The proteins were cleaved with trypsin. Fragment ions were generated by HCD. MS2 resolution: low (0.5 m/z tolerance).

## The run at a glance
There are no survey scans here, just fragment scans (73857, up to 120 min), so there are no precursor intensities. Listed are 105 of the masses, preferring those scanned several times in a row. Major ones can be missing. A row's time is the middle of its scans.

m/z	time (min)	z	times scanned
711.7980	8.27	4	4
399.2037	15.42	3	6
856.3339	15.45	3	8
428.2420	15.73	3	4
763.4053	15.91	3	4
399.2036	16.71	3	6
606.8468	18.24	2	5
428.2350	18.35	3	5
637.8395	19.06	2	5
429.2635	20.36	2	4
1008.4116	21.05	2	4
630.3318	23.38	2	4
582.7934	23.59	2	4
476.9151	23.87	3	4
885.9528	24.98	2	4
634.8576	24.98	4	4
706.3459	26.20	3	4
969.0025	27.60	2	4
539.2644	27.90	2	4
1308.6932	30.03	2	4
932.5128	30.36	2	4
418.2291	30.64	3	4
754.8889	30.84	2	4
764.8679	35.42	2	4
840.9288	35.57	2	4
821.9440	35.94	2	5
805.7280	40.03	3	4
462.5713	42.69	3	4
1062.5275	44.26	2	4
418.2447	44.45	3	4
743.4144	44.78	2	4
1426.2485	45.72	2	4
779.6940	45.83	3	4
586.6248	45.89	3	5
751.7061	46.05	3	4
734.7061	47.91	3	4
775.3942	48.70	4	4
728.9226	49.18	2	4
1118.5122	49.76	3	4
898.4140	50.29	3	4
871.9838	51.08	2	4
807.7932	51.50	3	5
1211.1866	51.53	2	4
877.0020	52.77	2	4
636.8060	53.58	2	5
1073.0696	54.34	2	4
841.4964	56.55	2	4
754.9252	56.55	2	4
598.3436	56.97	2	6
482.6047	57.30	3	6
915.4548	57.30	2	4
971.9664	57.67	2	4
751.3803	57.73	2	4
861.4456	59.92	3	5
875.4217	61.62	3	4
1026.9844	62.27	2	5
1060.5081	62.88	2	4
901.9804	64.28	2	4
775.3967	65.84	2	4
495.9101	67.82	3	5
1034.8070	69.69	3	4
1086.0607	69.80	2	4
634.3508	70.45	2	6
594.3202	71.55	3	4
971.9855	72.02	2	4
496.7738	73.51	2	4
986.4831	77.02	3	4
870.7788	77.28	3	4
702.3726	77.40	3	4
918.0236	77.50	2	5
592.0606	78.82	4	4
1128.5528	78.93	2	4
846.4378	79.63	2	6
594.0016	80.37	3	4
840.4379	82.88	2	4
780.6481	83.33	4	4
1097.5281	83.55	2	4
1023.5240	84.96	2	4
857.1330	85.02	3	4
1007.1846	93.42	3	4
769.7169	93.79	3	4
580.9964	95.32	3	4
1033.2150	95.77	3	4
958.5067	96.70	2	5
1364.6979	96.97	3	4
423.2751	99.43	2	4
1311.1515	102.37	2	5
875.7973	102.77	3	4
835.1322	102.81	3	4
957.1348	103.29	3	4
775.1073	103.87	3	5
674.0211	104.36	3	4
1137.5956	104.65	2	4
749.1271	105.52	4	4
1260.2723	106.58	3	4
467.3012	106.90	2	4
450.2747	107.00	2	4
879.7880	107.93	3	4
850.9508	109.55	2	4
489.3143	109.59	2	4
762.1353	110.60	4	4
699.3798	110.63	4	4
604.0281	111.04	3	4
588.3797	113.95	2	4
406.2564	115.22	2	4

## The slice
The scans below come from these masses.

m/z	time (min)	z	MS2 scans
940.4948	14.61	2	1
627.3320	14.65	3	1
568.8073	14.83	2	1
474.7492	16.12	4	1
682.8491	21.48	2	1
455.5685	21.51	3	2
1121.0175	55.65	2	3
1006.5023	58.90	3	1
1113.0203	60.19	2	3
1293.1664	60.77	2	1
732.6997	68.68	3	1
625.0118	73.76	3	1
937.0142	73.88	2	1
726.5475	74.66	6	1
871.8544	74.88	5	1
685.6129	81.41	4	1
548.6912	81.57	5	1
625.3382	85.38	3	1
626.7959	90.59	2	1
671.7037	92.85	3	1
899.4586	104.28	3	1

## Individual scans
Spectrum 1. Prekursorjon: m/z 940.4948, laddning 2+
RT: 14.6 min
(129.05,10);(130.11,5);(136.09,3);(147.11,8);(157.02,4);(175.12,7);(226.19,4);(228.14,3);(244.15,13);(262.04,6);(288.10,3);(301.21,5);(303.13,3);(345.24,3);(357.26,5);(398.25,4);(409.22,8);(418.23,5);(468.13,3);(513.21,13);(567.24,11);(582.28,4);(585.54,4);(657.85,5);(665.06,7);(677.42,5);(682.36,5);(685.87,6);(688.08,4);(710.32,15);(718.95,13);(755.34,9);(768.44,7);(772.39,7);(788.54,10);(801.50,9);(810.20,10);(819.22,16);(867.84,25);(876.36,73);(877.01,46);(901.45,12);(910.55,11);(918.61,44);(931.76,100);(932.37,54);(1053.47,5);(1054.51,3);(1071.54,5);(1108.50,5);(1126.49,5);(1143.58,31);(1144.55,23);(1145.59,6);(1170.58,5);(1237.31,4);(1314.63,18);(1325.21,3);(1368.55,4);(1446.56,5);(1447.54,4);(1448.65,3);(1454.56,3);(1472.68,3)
Peak labels:
y1 147.11
y2 244.15
y3 345.24
y6 710.32
y9 1108.50
b2 288.10
b6 772.39
b7 901.45
b9 1170.58
b11^2 718.95
b13^2 819.22
b14^2 867.84
y2-H2O 226.19
b3-H2O 398.25
b6-NH3 755.34
a1 or y1-H2O 129.05
prec-H2O^2 931.76
prec-NH3^2 932.37
Interpretation: RMQLNEELRHEVTPK (confidence 99%)

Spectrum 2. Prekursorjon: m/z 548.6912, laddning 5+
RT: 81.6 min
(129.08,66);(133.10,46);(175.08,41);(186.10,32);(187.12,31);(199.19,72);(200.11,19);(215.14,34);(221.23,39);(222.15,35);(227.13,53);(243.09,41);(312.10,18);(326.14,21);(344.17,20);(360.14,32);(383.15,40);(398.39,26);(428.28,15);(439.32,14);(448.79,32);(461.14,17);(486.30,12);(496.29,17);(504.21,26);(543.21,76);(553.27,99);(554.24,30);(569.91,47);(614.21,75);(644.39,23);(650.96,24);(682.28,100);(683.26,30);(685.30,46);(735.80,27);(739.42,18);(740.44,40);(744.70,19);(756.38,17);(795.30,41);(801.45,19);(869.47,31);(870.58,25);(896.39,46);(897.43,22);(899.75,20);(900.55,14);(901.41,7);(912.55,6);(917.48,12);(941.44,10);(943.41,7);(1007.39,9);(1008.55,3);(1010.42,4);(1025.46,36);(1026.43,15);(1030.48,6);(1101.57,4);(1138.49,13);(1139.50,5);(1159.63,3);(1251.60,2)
Peak labels:
y1 175.08
y2 312.10
y3 383.15
y4 496.29
y5 553.27
y6 682.28
y7 795.30
y8 896.39
y8^2 448.79
y9 1025.46
y10 1138.49
y10^2 569.91
y11 1251.60
y16^2 899.75
b4 428.28
b5 543.21
b6 614.21
b7 685.30
b8 756.38
b10 941.44
b13^2 650.96
b15^2 744.70
b16^2 801.45
y9-H2O 1007.39
b15-H2O^2 735.80
a11 1010.42
y5 isotope 554.24
y6 isotope 683.26
y8 isotope 897.43
y9-H2O isotope 1008.55
y9 isotope 1026.43
y10 isotope 1139.50
Interpretation: KAIDDAAAGKPFDTSLLETLEGLAHR (confidence 99%)

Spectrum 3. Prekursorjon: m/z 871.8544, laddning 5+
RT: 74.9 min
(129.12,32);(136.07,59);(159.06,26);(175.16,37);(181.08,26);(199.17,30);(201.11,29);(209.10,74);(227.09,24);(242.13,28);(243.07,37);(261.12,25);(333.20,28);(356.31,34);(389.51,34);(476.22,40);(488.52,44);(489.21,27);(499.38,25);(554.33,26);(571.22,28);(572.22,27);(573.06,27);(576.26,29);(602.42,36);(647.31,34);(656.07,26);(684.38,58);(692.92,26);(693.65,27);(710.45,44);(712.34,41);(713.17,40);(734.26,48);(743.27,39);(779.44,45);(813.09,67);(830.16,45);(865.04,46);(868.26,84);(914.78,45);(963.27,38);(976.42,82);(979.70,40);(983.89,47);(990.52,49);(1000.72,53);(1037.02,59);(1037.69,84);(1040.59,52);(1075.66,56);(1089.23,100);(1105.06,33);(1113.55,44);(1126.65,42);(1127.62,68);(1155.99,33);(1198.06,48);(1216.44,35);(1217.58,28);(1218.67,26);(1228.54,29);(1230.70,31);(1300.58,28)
Peak labels:
y1 175.16
y4 476.22
y6 712.34
y7 813.09
y8 976.42
y9 1089.23
b2 209.10
b6^2 333.20
b7^2 389.51
b13^2 693.65
b20^2 1113.55
b22^2 1198.06
b31^3 1126.65
a2 181.08
y19^3 or y12^2 710.45
y23^2 or y11-H2O 1300.58
imm Y 136.07
Interpretation: HAFATHLLNHGADLRVVQMLLGHSDLSTTQIYTHVATER with an M+2 precursor (confidence 75%) or HAFATHLLN[Deamidated]HGADLRVVQMLLGHSDLSTTQIYTHVATER with an M+1 precursor (confidence 10%)

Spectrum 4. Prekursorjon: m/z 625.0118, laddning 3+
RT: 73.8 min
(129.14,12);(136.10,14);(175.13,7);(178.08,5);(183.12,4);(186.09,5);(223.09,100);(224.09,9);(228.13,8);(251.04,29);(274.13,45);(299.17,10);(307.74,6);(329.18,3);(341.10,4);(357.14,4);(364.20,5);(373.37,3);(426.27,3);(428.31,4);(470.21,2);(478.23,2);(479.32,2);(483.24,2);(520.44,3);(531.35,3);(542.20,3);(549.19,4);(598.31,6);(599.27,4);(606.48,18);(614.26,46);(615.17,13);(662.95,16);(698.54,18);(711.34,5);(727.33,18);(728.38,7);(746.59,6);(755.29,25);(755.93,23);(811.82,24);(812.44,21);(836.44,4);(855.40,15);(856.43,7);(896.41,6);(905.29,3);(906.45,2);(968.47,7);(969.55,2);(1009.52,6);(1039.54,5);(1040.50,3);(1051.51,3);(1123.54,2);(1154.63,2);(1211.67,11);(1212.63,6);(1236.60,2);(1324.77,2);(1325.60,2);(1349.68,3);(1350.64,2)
Peak labels:
y1 175.13
y2 274.13
y5 614.26
y5^2 307.74
y6 727.33
y7 855.40
y7^2 428.31
y8 968.47
y9 1039.54
y9^2 520.44
y10 1154.63
y11 1211.67
y11^2 606.48
y12 1324.77
y12^2 662.95
y13^2 698.54
y14^2 755.29
y15^2 811.82
b2 251.04
b4 478.23
b5 549.19
b9 905.29
a2 223.09
imm Y 136.10
y5 isotope 615.17
y6 isotope 728.38
y7 isotope 856.43
b9 isotope 906.45
y8 isotope 969.55
y9 isotope 1040.50
y11 isotope 1212.63
y12 isotope 1325.60
Interpretation: SYLNALGDALKIPQDVR (confidence 99%)

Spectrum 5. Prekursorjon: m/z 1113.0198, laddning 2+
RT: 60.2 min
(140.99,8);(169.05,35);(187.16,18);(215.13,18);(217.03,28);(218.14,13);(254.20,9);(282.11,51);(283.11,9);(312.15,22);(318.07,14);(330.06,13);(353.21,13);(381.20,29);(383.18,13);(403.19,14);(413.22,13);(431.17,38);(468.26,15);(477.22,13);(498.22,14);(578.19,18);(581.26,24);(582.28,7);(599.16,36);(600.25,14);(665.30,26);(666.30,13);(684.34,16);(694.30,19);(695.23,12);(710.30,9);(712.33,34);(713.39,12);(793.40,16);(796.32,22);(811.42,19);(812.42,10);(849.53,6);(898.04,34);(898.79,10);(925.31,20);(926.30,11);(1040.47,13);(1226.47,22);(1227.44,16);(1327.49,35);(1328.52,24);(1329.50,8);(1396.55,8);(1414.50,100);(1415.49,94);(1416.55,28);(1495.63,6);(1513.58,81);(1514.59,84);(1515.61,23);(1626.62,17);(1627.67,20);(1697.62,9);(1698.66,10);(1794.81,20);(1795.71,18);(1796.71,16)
Peak labels:
y2 218.14
y4 477.22
y5 578.19
y6 665.30
y7 796.32
y8 925.31
y9 1040.47
y11 1226.47
y12 1327.49
y13 1414.50
y14 1513.58
y15 1626.62
y16 1697.62
y16^2 849.53
y17 1794.81
y17^2 898.04
b2 215.13
b3 330.06
b4 431.17
b6 599.16
b7 712.33
b8 811.42
y13-H2O 1396.55
y14-H2O 1495.63
b3-H2O 312.15
b4-H2O 413.22
b6-H2O 581.26
b7-H2O 694.30
b8-H2O 793.40
a2 187.16
a4 403.19
a7 684.34
b6-H2O isotope 582.28
b6 isotope 600.25
y6 isotope 666.30
b7 isotope 713.39
b8 isotope 812.42
y8 isotope 926.30
y11 isotope 1227.44
y12 isotope 1328.52
y13 isotope 1415.49
y14 isotope 1514.59
y15 isotope 1627.67
y16 isotope 1698.66
y17 isotope 1795.71
Interpretation: LTDTPAIVSTDADEMSTQMAK (confidence 99%)

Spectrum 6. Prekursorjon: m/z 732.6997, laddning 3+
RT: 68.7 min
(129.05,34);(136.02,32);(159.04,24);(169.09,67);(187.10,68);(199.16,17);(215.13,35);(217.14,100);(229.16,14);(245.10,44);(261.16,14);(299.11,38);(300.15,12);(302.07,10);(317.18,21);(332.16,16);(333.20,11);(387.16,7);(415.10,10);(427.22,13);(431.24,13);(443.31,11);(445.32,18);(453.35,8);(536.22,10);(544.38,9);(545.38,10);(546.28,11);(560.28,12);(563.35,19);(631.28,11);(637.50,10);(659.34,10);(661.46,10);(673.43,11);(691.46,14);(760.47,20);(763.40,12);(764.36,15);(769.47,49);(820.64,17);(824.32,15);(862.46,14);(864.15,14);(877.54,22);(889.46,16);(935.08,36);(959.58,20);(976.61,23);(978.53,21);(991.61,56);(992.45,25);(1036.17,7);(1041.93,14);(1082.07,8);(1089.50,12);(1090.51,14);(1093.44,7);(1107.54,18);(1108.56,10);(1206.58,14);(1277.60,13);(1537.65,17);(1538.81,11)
Peak labels:
y3 317.18
y3^2 159.04
y4 445.32
y5 544.38
y6 691.46
y9 978.53
y10 1107.54
y11 1206.58
y12 1277.60
y14 1537.65
y14^2 769.47
y16^2 862.46
y18^2 976.61
y19^2 1041.93
b2 245.10
b6 659.34
b10 1089.50
y1-H2O 129.05
y2-NH3 187.10
y3-H2O 299.11
y6-H2O 673.43
y8-H2O 889.46
y10-NH3 1090.51
y14-H2O^2 760.47
b10-H2O^2 536.22
a2 217.14
a6 631.28
b10^2 or y10-H2O^2 545.38
imm Y 136.02
y10 isotope 1108.56
y14 isotope 1538.81
Interpretation: IMLDGEPYAVEASEFVKP[Oxidation]GK (confidence 75%)

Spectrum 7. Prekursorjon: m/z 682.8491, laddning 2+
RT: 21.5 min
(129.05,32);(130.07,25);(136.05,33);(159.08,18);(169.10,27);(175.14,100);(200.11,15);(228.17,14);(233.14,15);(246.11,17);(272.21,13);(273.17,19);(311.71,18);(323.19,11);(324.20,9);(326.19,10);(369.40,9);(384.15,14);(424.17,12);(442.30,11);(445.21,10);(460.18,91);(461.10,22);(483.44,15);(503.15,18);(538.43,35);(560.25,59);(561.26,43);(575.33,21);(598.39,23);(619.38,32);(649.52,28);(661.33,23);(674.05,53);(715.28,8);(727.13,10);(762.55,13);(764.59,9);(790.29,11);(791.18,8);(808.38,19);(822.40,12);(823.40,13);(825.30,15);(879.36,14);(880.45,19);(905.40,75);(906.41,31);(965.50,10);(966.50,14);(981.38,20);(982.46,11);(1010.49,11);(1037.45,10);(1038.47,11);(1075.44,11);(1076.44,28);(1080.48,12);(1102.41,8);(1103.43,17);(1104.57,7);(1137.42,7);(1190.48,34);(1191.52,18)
Peak labels:
y1 175.14
y4 460.18
y5 575.33
y7 825.30
y9 981.38
y10 1137.42
b2 228.17
b3 384.15
b7 790.29
b8 905.40
b10 1075.44
b10^2 538.43
b11 1190.48
y10-H2O^2 560.25
b4-NH3 424.17
a2 200.11
prec-H2O^2 674.05
imm Y 136.05
y4 isotope 461.10
b8 isotope 906.41
y9 isotope 982.46
b11 isotope 1191.52
Interpretation: NLRGVSYDGLDR (confidence 99%)

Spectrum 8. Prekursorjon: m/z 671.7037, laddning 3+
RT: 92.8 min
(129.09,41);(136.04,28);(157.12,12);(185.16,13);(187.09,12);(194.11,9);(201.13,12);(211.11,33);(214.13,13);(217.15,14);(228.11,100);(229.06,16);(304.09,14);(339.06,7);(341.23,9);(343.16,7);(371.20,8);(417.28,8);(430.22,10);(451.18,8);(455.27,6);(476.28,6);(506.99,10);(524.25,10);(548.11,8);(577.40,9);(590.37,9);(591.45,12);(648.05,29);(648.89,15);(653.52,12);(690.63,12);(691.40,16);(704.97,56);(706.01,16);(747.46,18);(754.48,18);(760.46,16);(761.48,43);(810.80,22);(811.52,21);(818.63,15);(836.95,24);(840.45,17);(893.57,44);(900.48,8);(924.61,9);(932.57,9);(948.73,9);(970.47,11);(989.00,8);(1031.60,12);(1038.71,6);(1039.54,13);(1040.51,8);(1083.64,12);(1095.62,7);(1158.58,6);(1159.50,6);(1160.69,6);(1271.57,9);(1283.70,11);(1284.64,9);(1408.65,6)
Peak labels:
y8 970.47
y9 1083.64
y11 1283.70
y15^2 836.95
y16^2 893.57
b2 228.11
b3 341.23
b4 455.27
b15^2 818.63
b17^2 924.61
y17-H2O^2 948.73
b2-NH3 211.11
b5-H2O 524.25
y11 isotope 1284.64
Interpretation: VQLNSGMSLIVRAEHLVF (confidence 90%)

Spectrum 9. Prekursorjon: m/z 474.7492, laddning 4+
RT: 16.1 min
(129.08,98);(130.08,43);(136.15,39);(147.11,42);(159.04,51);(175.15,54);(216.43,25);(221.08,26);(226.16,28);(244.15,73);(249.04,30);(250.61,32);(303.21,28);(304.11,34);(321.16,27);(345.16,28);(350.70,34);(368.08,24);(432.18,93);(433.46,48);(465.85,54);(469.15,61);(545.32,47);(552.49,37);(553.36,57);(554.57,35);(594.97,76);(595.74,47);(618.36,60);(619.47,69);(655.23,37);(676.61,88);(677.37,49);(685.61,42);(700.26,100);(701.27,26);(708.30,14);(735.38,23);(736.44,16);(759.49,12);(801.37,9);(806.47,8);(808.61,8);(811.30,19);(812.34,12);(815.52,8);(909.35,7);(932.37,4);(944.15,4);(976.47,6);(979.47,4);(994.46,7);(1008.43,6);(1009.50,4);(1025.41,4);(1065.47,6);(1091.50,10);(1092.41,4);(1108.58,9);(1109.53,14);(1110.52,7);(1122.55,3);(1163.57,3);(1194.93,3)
Relative to scan 1, the neutral mass is about 15.99 Da heavier. Recurring here: that scan's y1, y2, y3 and y9. Moved by the same mass: that scan's b2 to 304.11.
Peak labels:
y1 147.11
y2 244.15
y3 345.16
y8 979.47
y9 1108.58
y10^2 619.47
y11^2 676.61
b2 304.11
b3 432.18
b4 545.32
y2-H2O 226.16
a1 or y1-H2O 129.08
Interpretation: RM[Oxidation]QLNEELRHEVTPK (confidence 99%)

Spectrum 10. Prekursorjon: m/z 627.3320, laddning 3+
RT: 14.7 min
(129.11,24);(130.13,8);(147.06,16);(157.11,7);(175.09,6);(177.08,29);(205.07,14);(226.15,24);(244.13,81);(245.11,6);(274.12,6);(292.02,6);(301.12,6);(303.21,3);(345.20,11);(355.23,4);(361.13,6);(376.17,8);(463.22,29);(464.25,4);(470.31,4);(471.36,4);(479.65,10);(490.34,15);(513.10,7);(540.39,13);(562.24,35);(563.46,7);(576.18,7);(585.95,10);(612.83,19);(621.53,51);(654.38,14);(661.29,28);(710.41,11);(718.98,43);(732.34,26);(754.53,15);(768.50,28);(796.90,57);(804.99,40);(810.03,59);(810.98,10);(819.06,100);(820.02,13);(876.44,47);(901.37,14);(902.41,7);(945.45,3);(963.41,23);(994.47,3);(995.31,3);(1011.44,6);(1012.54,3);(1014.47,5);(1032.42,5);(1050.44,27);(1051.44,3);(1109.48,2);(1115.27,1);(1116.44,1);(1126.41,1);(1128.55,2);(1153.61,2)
Same neutral mass as scan 1, at another charge and at about the same time. Recurring here: that scan's b7, b11^2, b13^2, y1, y2, y3 and y6.
Peak labels:
y1 147.06
y2 244.13
y3 345.20
y6 710.41
y8^2 490.34
y13^2 796.90
b7 901.37
b8 1014.47
b9^2 585.95
b10^2 654.38
b11^2 718.98
b11^3 479.65
b12^2 768.50
b13^2 819.06
y2-H2O 226.15
b13-H2O^2 810.03
a1 or y1-H2O 129.11
prec-H2O^3 621.53
b7 isotope 902.41
Interpretation: RMQLNEELRHEVTPK (confidence 99%)

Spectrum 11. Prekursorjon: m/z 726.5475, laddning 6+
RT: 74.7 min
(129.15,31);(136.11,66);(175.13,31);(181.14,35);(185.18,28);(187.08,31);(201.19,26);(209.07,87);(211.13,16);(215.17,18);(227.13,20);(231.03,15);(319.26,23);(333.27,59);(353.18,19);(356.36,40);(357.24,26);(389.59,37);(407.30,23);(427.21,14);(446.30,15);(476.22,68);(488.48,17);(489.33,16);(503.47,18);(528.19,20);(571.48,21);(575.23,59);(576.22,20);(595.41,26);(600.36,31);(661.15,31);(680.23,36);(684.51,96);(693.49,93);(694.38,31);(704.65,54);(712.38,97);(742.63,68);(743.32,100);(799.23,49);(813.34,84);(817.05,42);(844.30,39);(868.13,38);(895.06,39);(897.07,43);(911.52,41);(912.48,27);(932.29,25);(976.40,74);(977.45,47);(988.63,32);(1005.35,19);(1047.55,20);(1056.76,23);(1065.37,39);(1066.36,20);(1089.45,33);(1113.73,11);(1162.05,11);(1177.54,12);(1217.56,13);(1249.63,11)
Peak labels:
y1 175.13
y4 476.22
y5 575.23
y6 712.38
y7 813.34
y7^2 407.30
y8 976.40
y9 1089.45
y10 1217.56
y16^2 911.52
b2 209.07
b4 427.21
b5 528.19
b6^2 333.27
b7^2 389.59
b8^2 446.30
b9 1005.35
b9^2 503.47
b11^2 600.36
b13^2 693.49
b19^2 1056.76
b20^3 742.63
b22^3 799.23
b19-H2O^2 1047.55
a2 181.14
imm Y 136.11
y5 isotope 576.22
y8 isotope 977.45
Interpretation: HAFATHLLNHGADLRVVQMLLGHSDLSTTQIYTHVATER with an M+1 precursor (confidence 95%)

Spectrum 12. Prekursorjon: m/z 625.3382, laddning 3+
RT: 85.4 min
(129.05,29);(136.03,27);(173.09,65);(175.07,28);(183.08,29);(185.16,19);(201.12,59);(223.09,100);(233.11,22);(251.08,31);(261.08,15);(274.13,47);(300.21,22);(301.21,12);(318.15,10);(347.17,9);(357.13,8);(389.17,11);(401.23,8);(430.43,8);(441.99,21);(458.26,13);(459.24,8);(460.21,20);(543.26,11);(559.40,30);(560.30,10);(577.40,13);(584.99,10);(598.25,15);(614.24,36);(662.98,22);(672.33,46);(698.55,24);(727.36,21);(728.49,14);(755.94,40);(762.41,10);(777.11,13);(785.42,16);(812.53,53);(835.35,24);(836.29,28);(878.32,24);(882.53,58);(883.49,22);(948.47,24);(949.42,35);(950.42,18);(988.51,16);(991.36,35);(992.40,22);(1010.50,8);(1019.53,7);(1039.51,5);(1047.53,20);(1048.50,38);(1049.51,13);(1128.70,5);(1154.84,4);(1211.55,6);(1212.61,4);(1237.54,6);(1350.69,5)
Compared with scan 4, the neutral mass is about 0.98 Da heavier. Recurring here: scan 4's y1, y2, y5, y6, y9, y11, y12^2 and y13^2.
Peak labels:
y1 175.07
y2 274.13
y3 389.17
y5 614.24
y6 727.36
y9 1039.51
y11 1211.55
y12^2 662.98
y13^2 698.55
y14^2 755.94
y15^2 812.53
b2 251.08
b8 835.35
b10 1019.53
b2-H2O 233.11
a2 223.09
imm Y 136.03
y11 isotope 1212.61
Interpretation: SYLN[Deamidated]ALGDALKIPQDVR (confidence 90%)

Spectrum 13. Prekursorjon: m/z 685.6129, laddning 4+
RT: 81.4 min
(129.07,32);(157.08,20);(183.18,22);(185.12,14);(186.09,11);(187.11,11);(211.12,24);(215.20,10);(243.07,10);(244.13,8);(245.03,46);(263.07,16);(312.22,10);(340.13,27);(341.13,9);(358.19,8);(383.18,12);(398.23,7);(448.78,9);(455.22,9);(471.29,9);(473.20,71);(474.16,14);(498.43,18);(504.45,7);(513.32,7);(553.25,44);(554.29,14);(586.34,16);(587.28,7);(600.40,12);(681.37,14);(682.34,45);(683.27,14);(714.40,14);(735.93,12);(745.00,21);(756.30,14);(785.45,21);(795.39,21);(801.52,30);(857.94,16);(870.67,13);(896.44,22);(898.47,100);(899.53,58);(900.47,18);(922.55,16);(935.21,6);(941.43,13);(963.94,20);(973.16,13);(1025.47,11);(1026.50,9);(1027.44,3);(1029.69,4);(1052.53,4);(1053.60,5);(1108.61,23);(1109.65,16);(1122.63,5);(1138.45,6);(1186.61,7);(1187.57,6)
Same neutral mass as scan 2, in a different charge state and at about the same time. Recurring here: scan 2's y3, y5, y6, y7, y8, y8^2, y9 and y10.
Peak labels:
y2 312.22
y3 383.18
y5 553.25
y6 682.34
y7 795.39
y8 896.44
y8^2 448.78
y9 1025.47
y10 1138.45
y16^3 600.40
b8 756.30
b10 941.43
b10^2 471.29
b15^2 745.00
b16^2 801.52
b17^2 857.94
b18^2 922.55
b19^2 973.16
b20^2 1029.69
b22^2 1122.63
b15-H2O^2 735.93
y1-H2O or b3^2 157.08
y17^2 or b19-H2O^2 963.94
prec-H2O^4 681.37
y5 isotope 554.29
y6 isotope 683.27
y9 isotope 1026.50
Interpretation: KAIDDAAAGKPFDTSLLETLEGLAHR (confidence 99%)

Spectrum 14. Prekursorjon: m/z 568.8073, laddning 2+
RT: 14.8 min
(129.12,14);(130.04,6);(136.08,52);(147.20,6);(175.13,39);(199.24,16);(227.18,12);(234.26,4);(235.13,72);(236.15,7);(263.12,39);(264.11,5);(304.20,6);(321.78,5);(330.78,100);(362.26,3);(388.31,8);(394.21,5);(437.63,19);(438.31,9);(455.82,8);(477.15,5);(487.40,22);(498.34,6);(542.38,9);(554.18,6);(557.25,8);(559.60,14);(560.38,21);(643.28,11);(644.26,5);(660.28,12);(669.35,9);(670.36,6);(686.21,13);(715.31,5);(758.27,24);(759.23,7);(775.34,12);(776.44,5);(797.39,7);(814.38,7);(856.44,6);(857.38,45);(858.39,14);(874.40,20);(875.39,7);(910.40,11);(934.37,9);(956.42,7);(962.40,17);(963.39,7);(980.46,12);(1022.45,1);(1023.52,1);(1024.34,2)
Peak labels:
y1 175.13
y2 304.20
y5 660.28
y5^2 330.78
y6 775.34
y6^2 388.31
y7 874.40
y7^2 437.63
y8^2 487.40
b2 263.12
b3 362.26
b4 477.15
b8 962.40
y5-NH3 643.28
y6-NH3 758.27
y7-H2O 856.44
y7-NH3 857.38
y8-NH3 956.42
a2 235.13
prec-H2O^2 559.60
y5-NH3 isotope 644.26
y6-NH3 isotope 759.23
y6 isotope 776.44
y7-NH3 isotope 858.39
y7 isotope 875.39
b8 isotope 963.39
Interpretation: YVVDSLRER (confidence 99%)

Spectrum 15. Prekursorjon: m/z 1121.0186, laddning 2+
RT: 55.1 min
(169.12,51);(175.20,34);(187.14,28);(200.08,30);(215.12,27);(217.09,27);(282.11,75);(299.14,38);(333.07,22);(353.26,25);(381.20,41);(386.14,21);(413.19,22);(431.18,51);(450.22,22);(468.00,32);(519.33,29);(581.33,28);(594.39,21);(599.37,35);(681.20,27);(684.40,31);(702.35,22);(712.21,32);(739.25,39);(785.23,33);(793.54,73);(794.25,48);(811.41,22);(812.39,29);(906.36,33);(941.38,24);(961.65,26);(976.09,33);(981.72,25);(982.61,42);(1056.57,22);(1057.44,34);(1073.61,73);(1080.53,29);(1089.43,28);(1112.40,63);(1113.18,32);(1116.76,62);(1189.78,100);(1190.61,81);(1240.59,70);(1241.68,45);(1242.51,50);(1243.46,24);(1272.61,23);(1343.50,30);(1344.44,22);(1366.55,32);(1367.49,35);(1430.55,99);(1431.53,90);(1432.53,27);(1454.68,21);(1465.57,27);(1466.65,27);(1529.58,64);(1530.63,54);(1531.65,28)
Against scan 5, the neutral mass is about 16.00 Da heavier. The peaks in common include scan 5's b2, b4, b6 and b8. Shifted by that mass: that scan's y5 to 594.39, y6 to 681.20, y7 to 812.39, y8 to 941.38, y9 to 1056.57.
Peak labels:
y5 594.39
y6 681.20
y7 812.39
y8 941.38
y9 1056.57
y11 1242.51
y12 1343.50
y13 1430.55
y14 1529.58
y17^2 906.36
b2 215.12
b4 431.18
b6 599.37
b8 811.41
y2-H2O 200.08
b4-H2O 413.19
b6-H2O 581.33
a2 187.14
a7 684.40
a13 1272.61
y11 isotope 1243.46
y12 isotope 1344.44
y13 isotope 1431.53
y14 isotope 1530.63
Interpretation: LTDTPAIVSTDADEMSTQM[Oxidation]AK (confidence 98%)

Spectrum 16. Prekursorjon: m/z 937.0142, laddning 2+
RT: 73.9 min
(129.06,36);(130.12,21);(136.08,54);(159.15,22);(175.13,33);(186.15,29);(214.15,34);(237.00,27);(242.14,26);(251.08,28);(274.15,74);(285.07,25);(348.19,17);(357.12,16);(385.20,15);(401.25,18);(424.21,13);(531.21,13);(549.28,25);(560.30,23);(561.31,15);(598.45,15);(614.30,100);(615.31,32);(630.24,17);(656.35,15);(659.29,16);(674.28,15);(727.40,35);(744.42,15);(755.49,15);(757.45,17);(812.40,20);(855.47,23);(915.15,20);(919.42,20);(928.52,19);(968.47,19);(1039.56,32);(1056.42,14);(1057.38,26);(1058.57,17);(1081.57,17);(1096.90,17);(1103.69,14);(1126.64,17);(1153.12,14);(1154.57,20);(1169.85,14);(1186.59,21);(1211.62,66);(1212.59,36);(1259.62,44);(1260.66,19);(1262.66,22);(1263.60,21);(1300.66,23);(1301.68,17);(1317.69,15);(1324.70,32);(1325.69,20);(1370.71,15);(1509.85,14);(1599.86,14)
Same neutral mass as scan 4, in a different charge state and at about the same time. Recurring here: that scan's y6, y7, y8, y9, y10, y11, y12 and y14^2.
Peak labels:
y1 175.13
y2 274.15
y5 614.30
y6 727.40
y7 855.47
y8 968.47
y9 1039.56
y10 1154.57
y11 1211.62
y12 1324.70
y14 1509.85
y14^2 755.49
y15^2 812.40
b2 251.08
b5 549.28
b12 1259.62
b15 1599.86
b5-H2O 531.21
imm Y 136.08
y5 isotope 615.31
y11 isotope 1212.59
b12 isotope 1260.66
y12 isotope 1325.69
Interpretation: SYLNALGDALKIPQDVR (confidence 99%)

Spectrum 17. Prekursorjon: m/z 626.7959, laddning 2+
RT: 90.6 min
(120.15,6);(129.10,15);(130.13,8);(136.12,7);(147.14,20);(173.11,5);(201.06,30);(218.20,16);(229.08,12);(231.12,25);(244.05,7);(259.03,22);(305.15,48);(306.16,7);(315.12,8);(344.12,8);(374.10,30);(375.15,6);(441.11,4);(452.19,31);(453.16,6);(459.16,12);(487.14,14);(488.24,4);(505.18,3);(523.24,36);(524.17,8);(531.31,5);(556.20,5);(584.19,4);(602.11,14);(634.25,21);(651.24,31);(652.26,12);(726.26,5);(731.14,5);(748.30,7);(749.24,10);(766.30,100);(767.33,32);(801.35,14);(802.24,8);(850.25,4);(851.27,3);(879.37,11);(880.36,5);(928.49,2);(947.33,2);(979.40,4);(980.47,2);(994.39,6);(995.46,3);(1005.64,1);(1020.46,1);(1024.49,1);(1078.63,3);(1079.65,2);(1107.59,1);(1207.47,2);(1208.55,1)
Peak labels:
y1 147.14
y2 218.20
y3 305.15
y4 452.19
y5 523.24
y6 651.24
y7 766.30
y8 879.37
y9 994.39
b2 259.03
b3 374.10
b4 487.14
b5 602.11
b7 801.35
y1-H2O 129.10
y2-NH3 201.06
y5-H2O 505.18
y6-NH3 634.25
y7-H2O 748.30
y7-NH3 749.24
b5-H2O 584.19
a2 231.12
a4 459.16
imm F 120.15
b3 isotope 375.15
y4 isotope 453.16
b4 isotope 488.24
y5 isotope 524.17
y6 isotope 652.26
y7 isotope 767.33
b7 isotope 802.24
y8 isotope 880.36
y9 isotope 995.46
Interpretation: [Gln->pyro-Glu]-QFDLDQAFSAK (confidence 99%)

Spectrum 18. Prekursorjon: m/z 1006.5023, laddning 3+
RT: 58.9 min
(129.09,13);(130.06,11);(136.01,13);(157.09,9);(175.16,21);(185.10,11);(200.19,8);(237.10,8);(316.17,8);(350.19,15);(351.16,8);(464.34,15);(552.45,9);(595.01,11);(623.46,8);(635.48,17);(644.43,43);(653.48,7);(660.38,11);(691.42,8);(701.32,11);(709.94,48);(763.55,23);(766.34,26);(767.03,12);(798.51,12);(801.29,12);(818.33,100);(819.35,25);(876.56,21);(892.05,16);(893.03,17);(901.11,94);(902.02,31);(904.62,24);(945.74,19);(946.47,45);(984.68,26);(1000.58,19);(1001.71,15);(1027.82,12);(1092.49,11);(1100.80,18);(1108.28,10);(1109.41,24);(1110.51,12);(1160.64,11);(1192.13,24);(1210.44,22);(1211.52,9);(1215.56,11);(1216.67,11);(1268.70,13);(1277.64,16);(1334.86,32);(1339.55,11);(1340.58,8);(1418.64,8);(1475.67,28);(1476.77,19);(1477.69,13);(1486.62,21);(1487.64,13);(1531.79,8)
Peak labels:
y1 175.16
y8 818.33
y9 946.47
y10 1109.41
y11 1210.44
y12 1339.55
y13 1486.62
y16^2 901.11
y21^2 1192.13
y23^2 1277.64
y24^2 1334.86
b3 350.19
b4 464.34
b10^2 552.45
b12^2 644.43
b13 1418.64
b13^2 709.94
b14 1531.79
b16^2 904.62
b18^3 691.42
b19^2 1100.80
y1-H2O 157.09
y8-NH3 801.29
y10-NH3 1092.49
y23-H2O^2 1268.70
a2 185.10
b6 or b12-H2O^2 635.48
b14^2 or b20^3 766.34
prec-H2O^3 1000.58
imm Y 136.01
y8 isotope 819.35
y10 isotope 1110.51
y11 isotope 1211.52
y12 isotope 1340.58
y13 isotope 1487.64
Interpretation: LVHNGNPNRTLAMIFETYQPGTTTGER (confidence 99%)

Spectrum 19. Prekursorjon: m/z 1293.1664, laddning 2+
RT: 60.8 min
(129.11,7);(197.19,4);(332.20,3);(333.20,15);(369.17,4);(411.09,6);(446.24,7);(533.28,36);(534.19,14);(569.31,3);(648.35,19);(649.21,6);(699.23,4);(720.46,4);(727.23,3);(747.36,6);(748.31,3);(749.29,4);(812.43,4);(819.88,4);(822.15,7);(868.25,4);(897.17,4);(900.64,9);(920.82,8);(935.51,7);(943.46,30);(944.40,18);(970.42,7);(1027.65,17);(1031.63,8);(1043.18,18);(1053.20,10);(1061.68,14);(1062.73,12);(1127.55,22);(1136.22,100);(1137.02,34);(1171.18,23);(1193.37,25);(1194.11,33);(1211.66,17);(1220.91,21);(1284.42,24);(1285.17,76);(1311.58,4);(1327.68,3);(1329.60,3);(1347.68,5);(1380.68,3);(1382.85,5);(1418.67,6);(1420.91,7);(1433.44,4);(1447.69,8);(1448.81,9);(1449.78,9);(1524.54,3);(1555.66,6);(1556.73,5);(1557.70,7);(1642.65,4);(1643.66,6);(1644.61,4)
Peak labels:
y3 333.20
y4 446.24
y5 533.28
y6 648.35
y7 747.36
y9 943.46
y15 1643.66
y16^2 900.64
y19^2 1043.18
y21^2 1136.22
y22^2 1193.37
b13 1418.67
b14 1555.66
b15 1642.65
y1-H2O 129.11
y13-NH3 1380.68
b20-H2O^2 1061.68
prec-H2O^2 1284.42
y5 isotope 534.19
y6 isotope 649.21
y7 isotope 748.31
y9 isotope 944.40
b14 isotope 1556.73
y15 isotope 1644.61
Interpretation: ISNGEGVERVFQ[Deamidated]THSPVVDSISVK (confidence 55%)

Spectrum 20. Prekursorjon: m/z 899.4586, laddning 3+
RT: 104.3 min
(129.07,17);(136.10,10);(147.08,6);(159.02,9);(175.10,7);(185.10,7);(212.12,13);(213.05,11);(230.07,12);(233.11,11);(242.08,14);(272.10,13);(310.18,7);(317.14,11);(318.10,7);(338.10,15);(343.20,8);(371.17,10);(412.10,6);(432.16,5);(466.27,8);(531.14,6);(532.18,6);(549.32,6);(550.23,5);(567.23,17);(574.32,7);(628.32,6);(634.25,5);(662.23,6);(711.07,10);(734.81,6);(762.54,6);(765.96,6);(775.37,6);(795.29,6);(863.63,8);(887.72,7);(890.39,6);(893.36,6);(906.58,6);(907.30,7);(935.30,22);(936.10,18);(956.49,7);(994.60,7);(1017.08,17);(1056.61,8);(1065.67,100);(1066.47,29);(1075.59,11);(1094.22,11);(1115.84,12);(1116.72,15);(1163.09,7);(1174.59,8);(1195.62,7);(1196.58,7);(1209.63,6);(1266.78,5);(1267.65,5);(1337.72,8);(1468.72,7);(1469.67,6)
Peak labels:
y1 147.08
y3 317.14
y4 432.16
y5 531.14
y6 628.32
y9 1075.59
y10 1174.59
y11 1337.72
y12 1468.72
y12^2 734.81
y14^2 863.63
y16^2 935.30
y17^2 1017.08
y18^2 1065.67
y18^3 711.07
y19^2 1115.84
b3 338.10
b4 466.27
b5 567.23
y1-H2O 129.07
y2-H2O 242.08
y18-H2O^2 1056.61
b5-H2O 549.32
a3 310.18
imm Y 136.10
imm W 159.02
y12 isotope 1469.67
Interpretation: [Gln->pyro-Glu]-QLIQTPYGSAWMYVYQRPVDGLK (confidence 99%)

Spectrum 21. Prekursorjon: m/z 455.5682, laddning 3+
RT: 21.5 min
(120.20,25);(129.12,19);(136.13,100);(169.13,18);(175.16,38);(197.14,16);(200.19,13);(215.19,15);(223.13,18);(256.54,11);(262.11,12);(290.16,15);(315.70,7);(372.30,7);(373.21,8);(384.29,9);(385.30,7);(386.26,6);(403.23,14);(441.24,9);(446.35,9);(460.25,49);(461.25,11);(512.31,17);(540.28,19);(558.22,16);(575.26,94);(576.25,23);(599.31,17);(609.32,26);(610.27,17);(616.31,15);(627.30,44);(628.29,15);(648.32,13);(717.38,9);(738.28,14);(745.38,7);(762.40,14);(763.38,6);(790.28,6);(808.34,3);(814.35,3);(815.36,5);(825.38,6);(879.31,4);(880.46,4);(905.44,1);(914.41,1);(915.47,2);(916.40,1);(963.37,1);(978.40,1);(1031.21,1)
The same neutral mass as scan 7, at another charge and at about the same time. Recurring here: scan 7's b3, b7, b8, y1, y4, y5 and y7.
Peak labels:
y1 175.16
y2 290.16
y3 403.23
y4 460.25
y5 575.26
y6 738.28
y7 825.38
b3 384.29
b4 441.24
b5 540.28
b6 627.30
b7 790.28
b8 905.44
y5-NH3 558.22
y7-NH3 808.34
b6-H2O 609.32
a2 200.19
a5 512.31
imm Y 136.13
y4 isotope 461.25
y5 isotope 576.25
b6 isotope 628.29
Interpretation: NLRGVSYDGLDR (confidence 99%)

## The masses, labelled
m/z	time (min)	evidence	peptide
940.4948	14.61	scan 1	RMQLNEELRHEVTPK
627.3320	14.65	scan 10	RMQLNEELRHEVTPK
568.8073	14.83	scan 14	YVVDSLRER
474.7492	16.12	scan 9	RM[Oxidation]QLNEELRHEVTPK
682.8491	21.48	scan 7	NLRGVSYDGLDR
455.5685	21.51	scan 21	NLRGVSYDGLDR
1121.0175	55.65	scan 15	LTDTPAIVSTDADEMSTQM[Oxidation]AK
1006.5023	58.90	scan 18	LVHNGNPNRTLAMIFETYQPGTTTGER
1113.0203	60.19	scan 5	LTDTPAIVSTDADEMSTQMAK
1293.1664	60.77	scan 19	ISNGEGVERVFQ[Deamidated]THSPVVDSISVK (uncertain)
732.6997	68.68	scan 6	IMLDGEPYAVEASEFVKP[Oxidation]GK (uncertain)
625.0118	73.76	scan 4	SYLNALGDALKIPQDVR
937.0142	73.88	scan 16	SYLNALGDALKIPQDVR
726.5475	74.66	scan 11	HAFATHLLNHGADLRVVQMLLGHSDLSTTQIYTHVATER with an M+1 precursor
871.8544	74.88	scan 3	HAFATHLLNHGADLRVVQMLLGHSDLSTTQIYTHVATER with an M+2 precursor (uncertain)
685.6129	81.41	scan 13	KAIDDAAAGKPFDTSLLETLEGLAHR
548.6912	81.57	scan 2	KAIDDAAAGKPFDTSLLETLEGLAHR
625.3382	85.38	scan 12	SYLN[Deamidated]ALGDALKIPQDVR
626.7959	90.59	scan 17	[Gln->pyro-Glu]-QFDLDQAFSAK
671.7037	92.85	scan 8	VQLNSGMSLIVRAEHLVF
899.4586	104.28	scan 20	[Gln->pyro-Glu]-QLIQTPYGSAWMYVYQRPVDGLK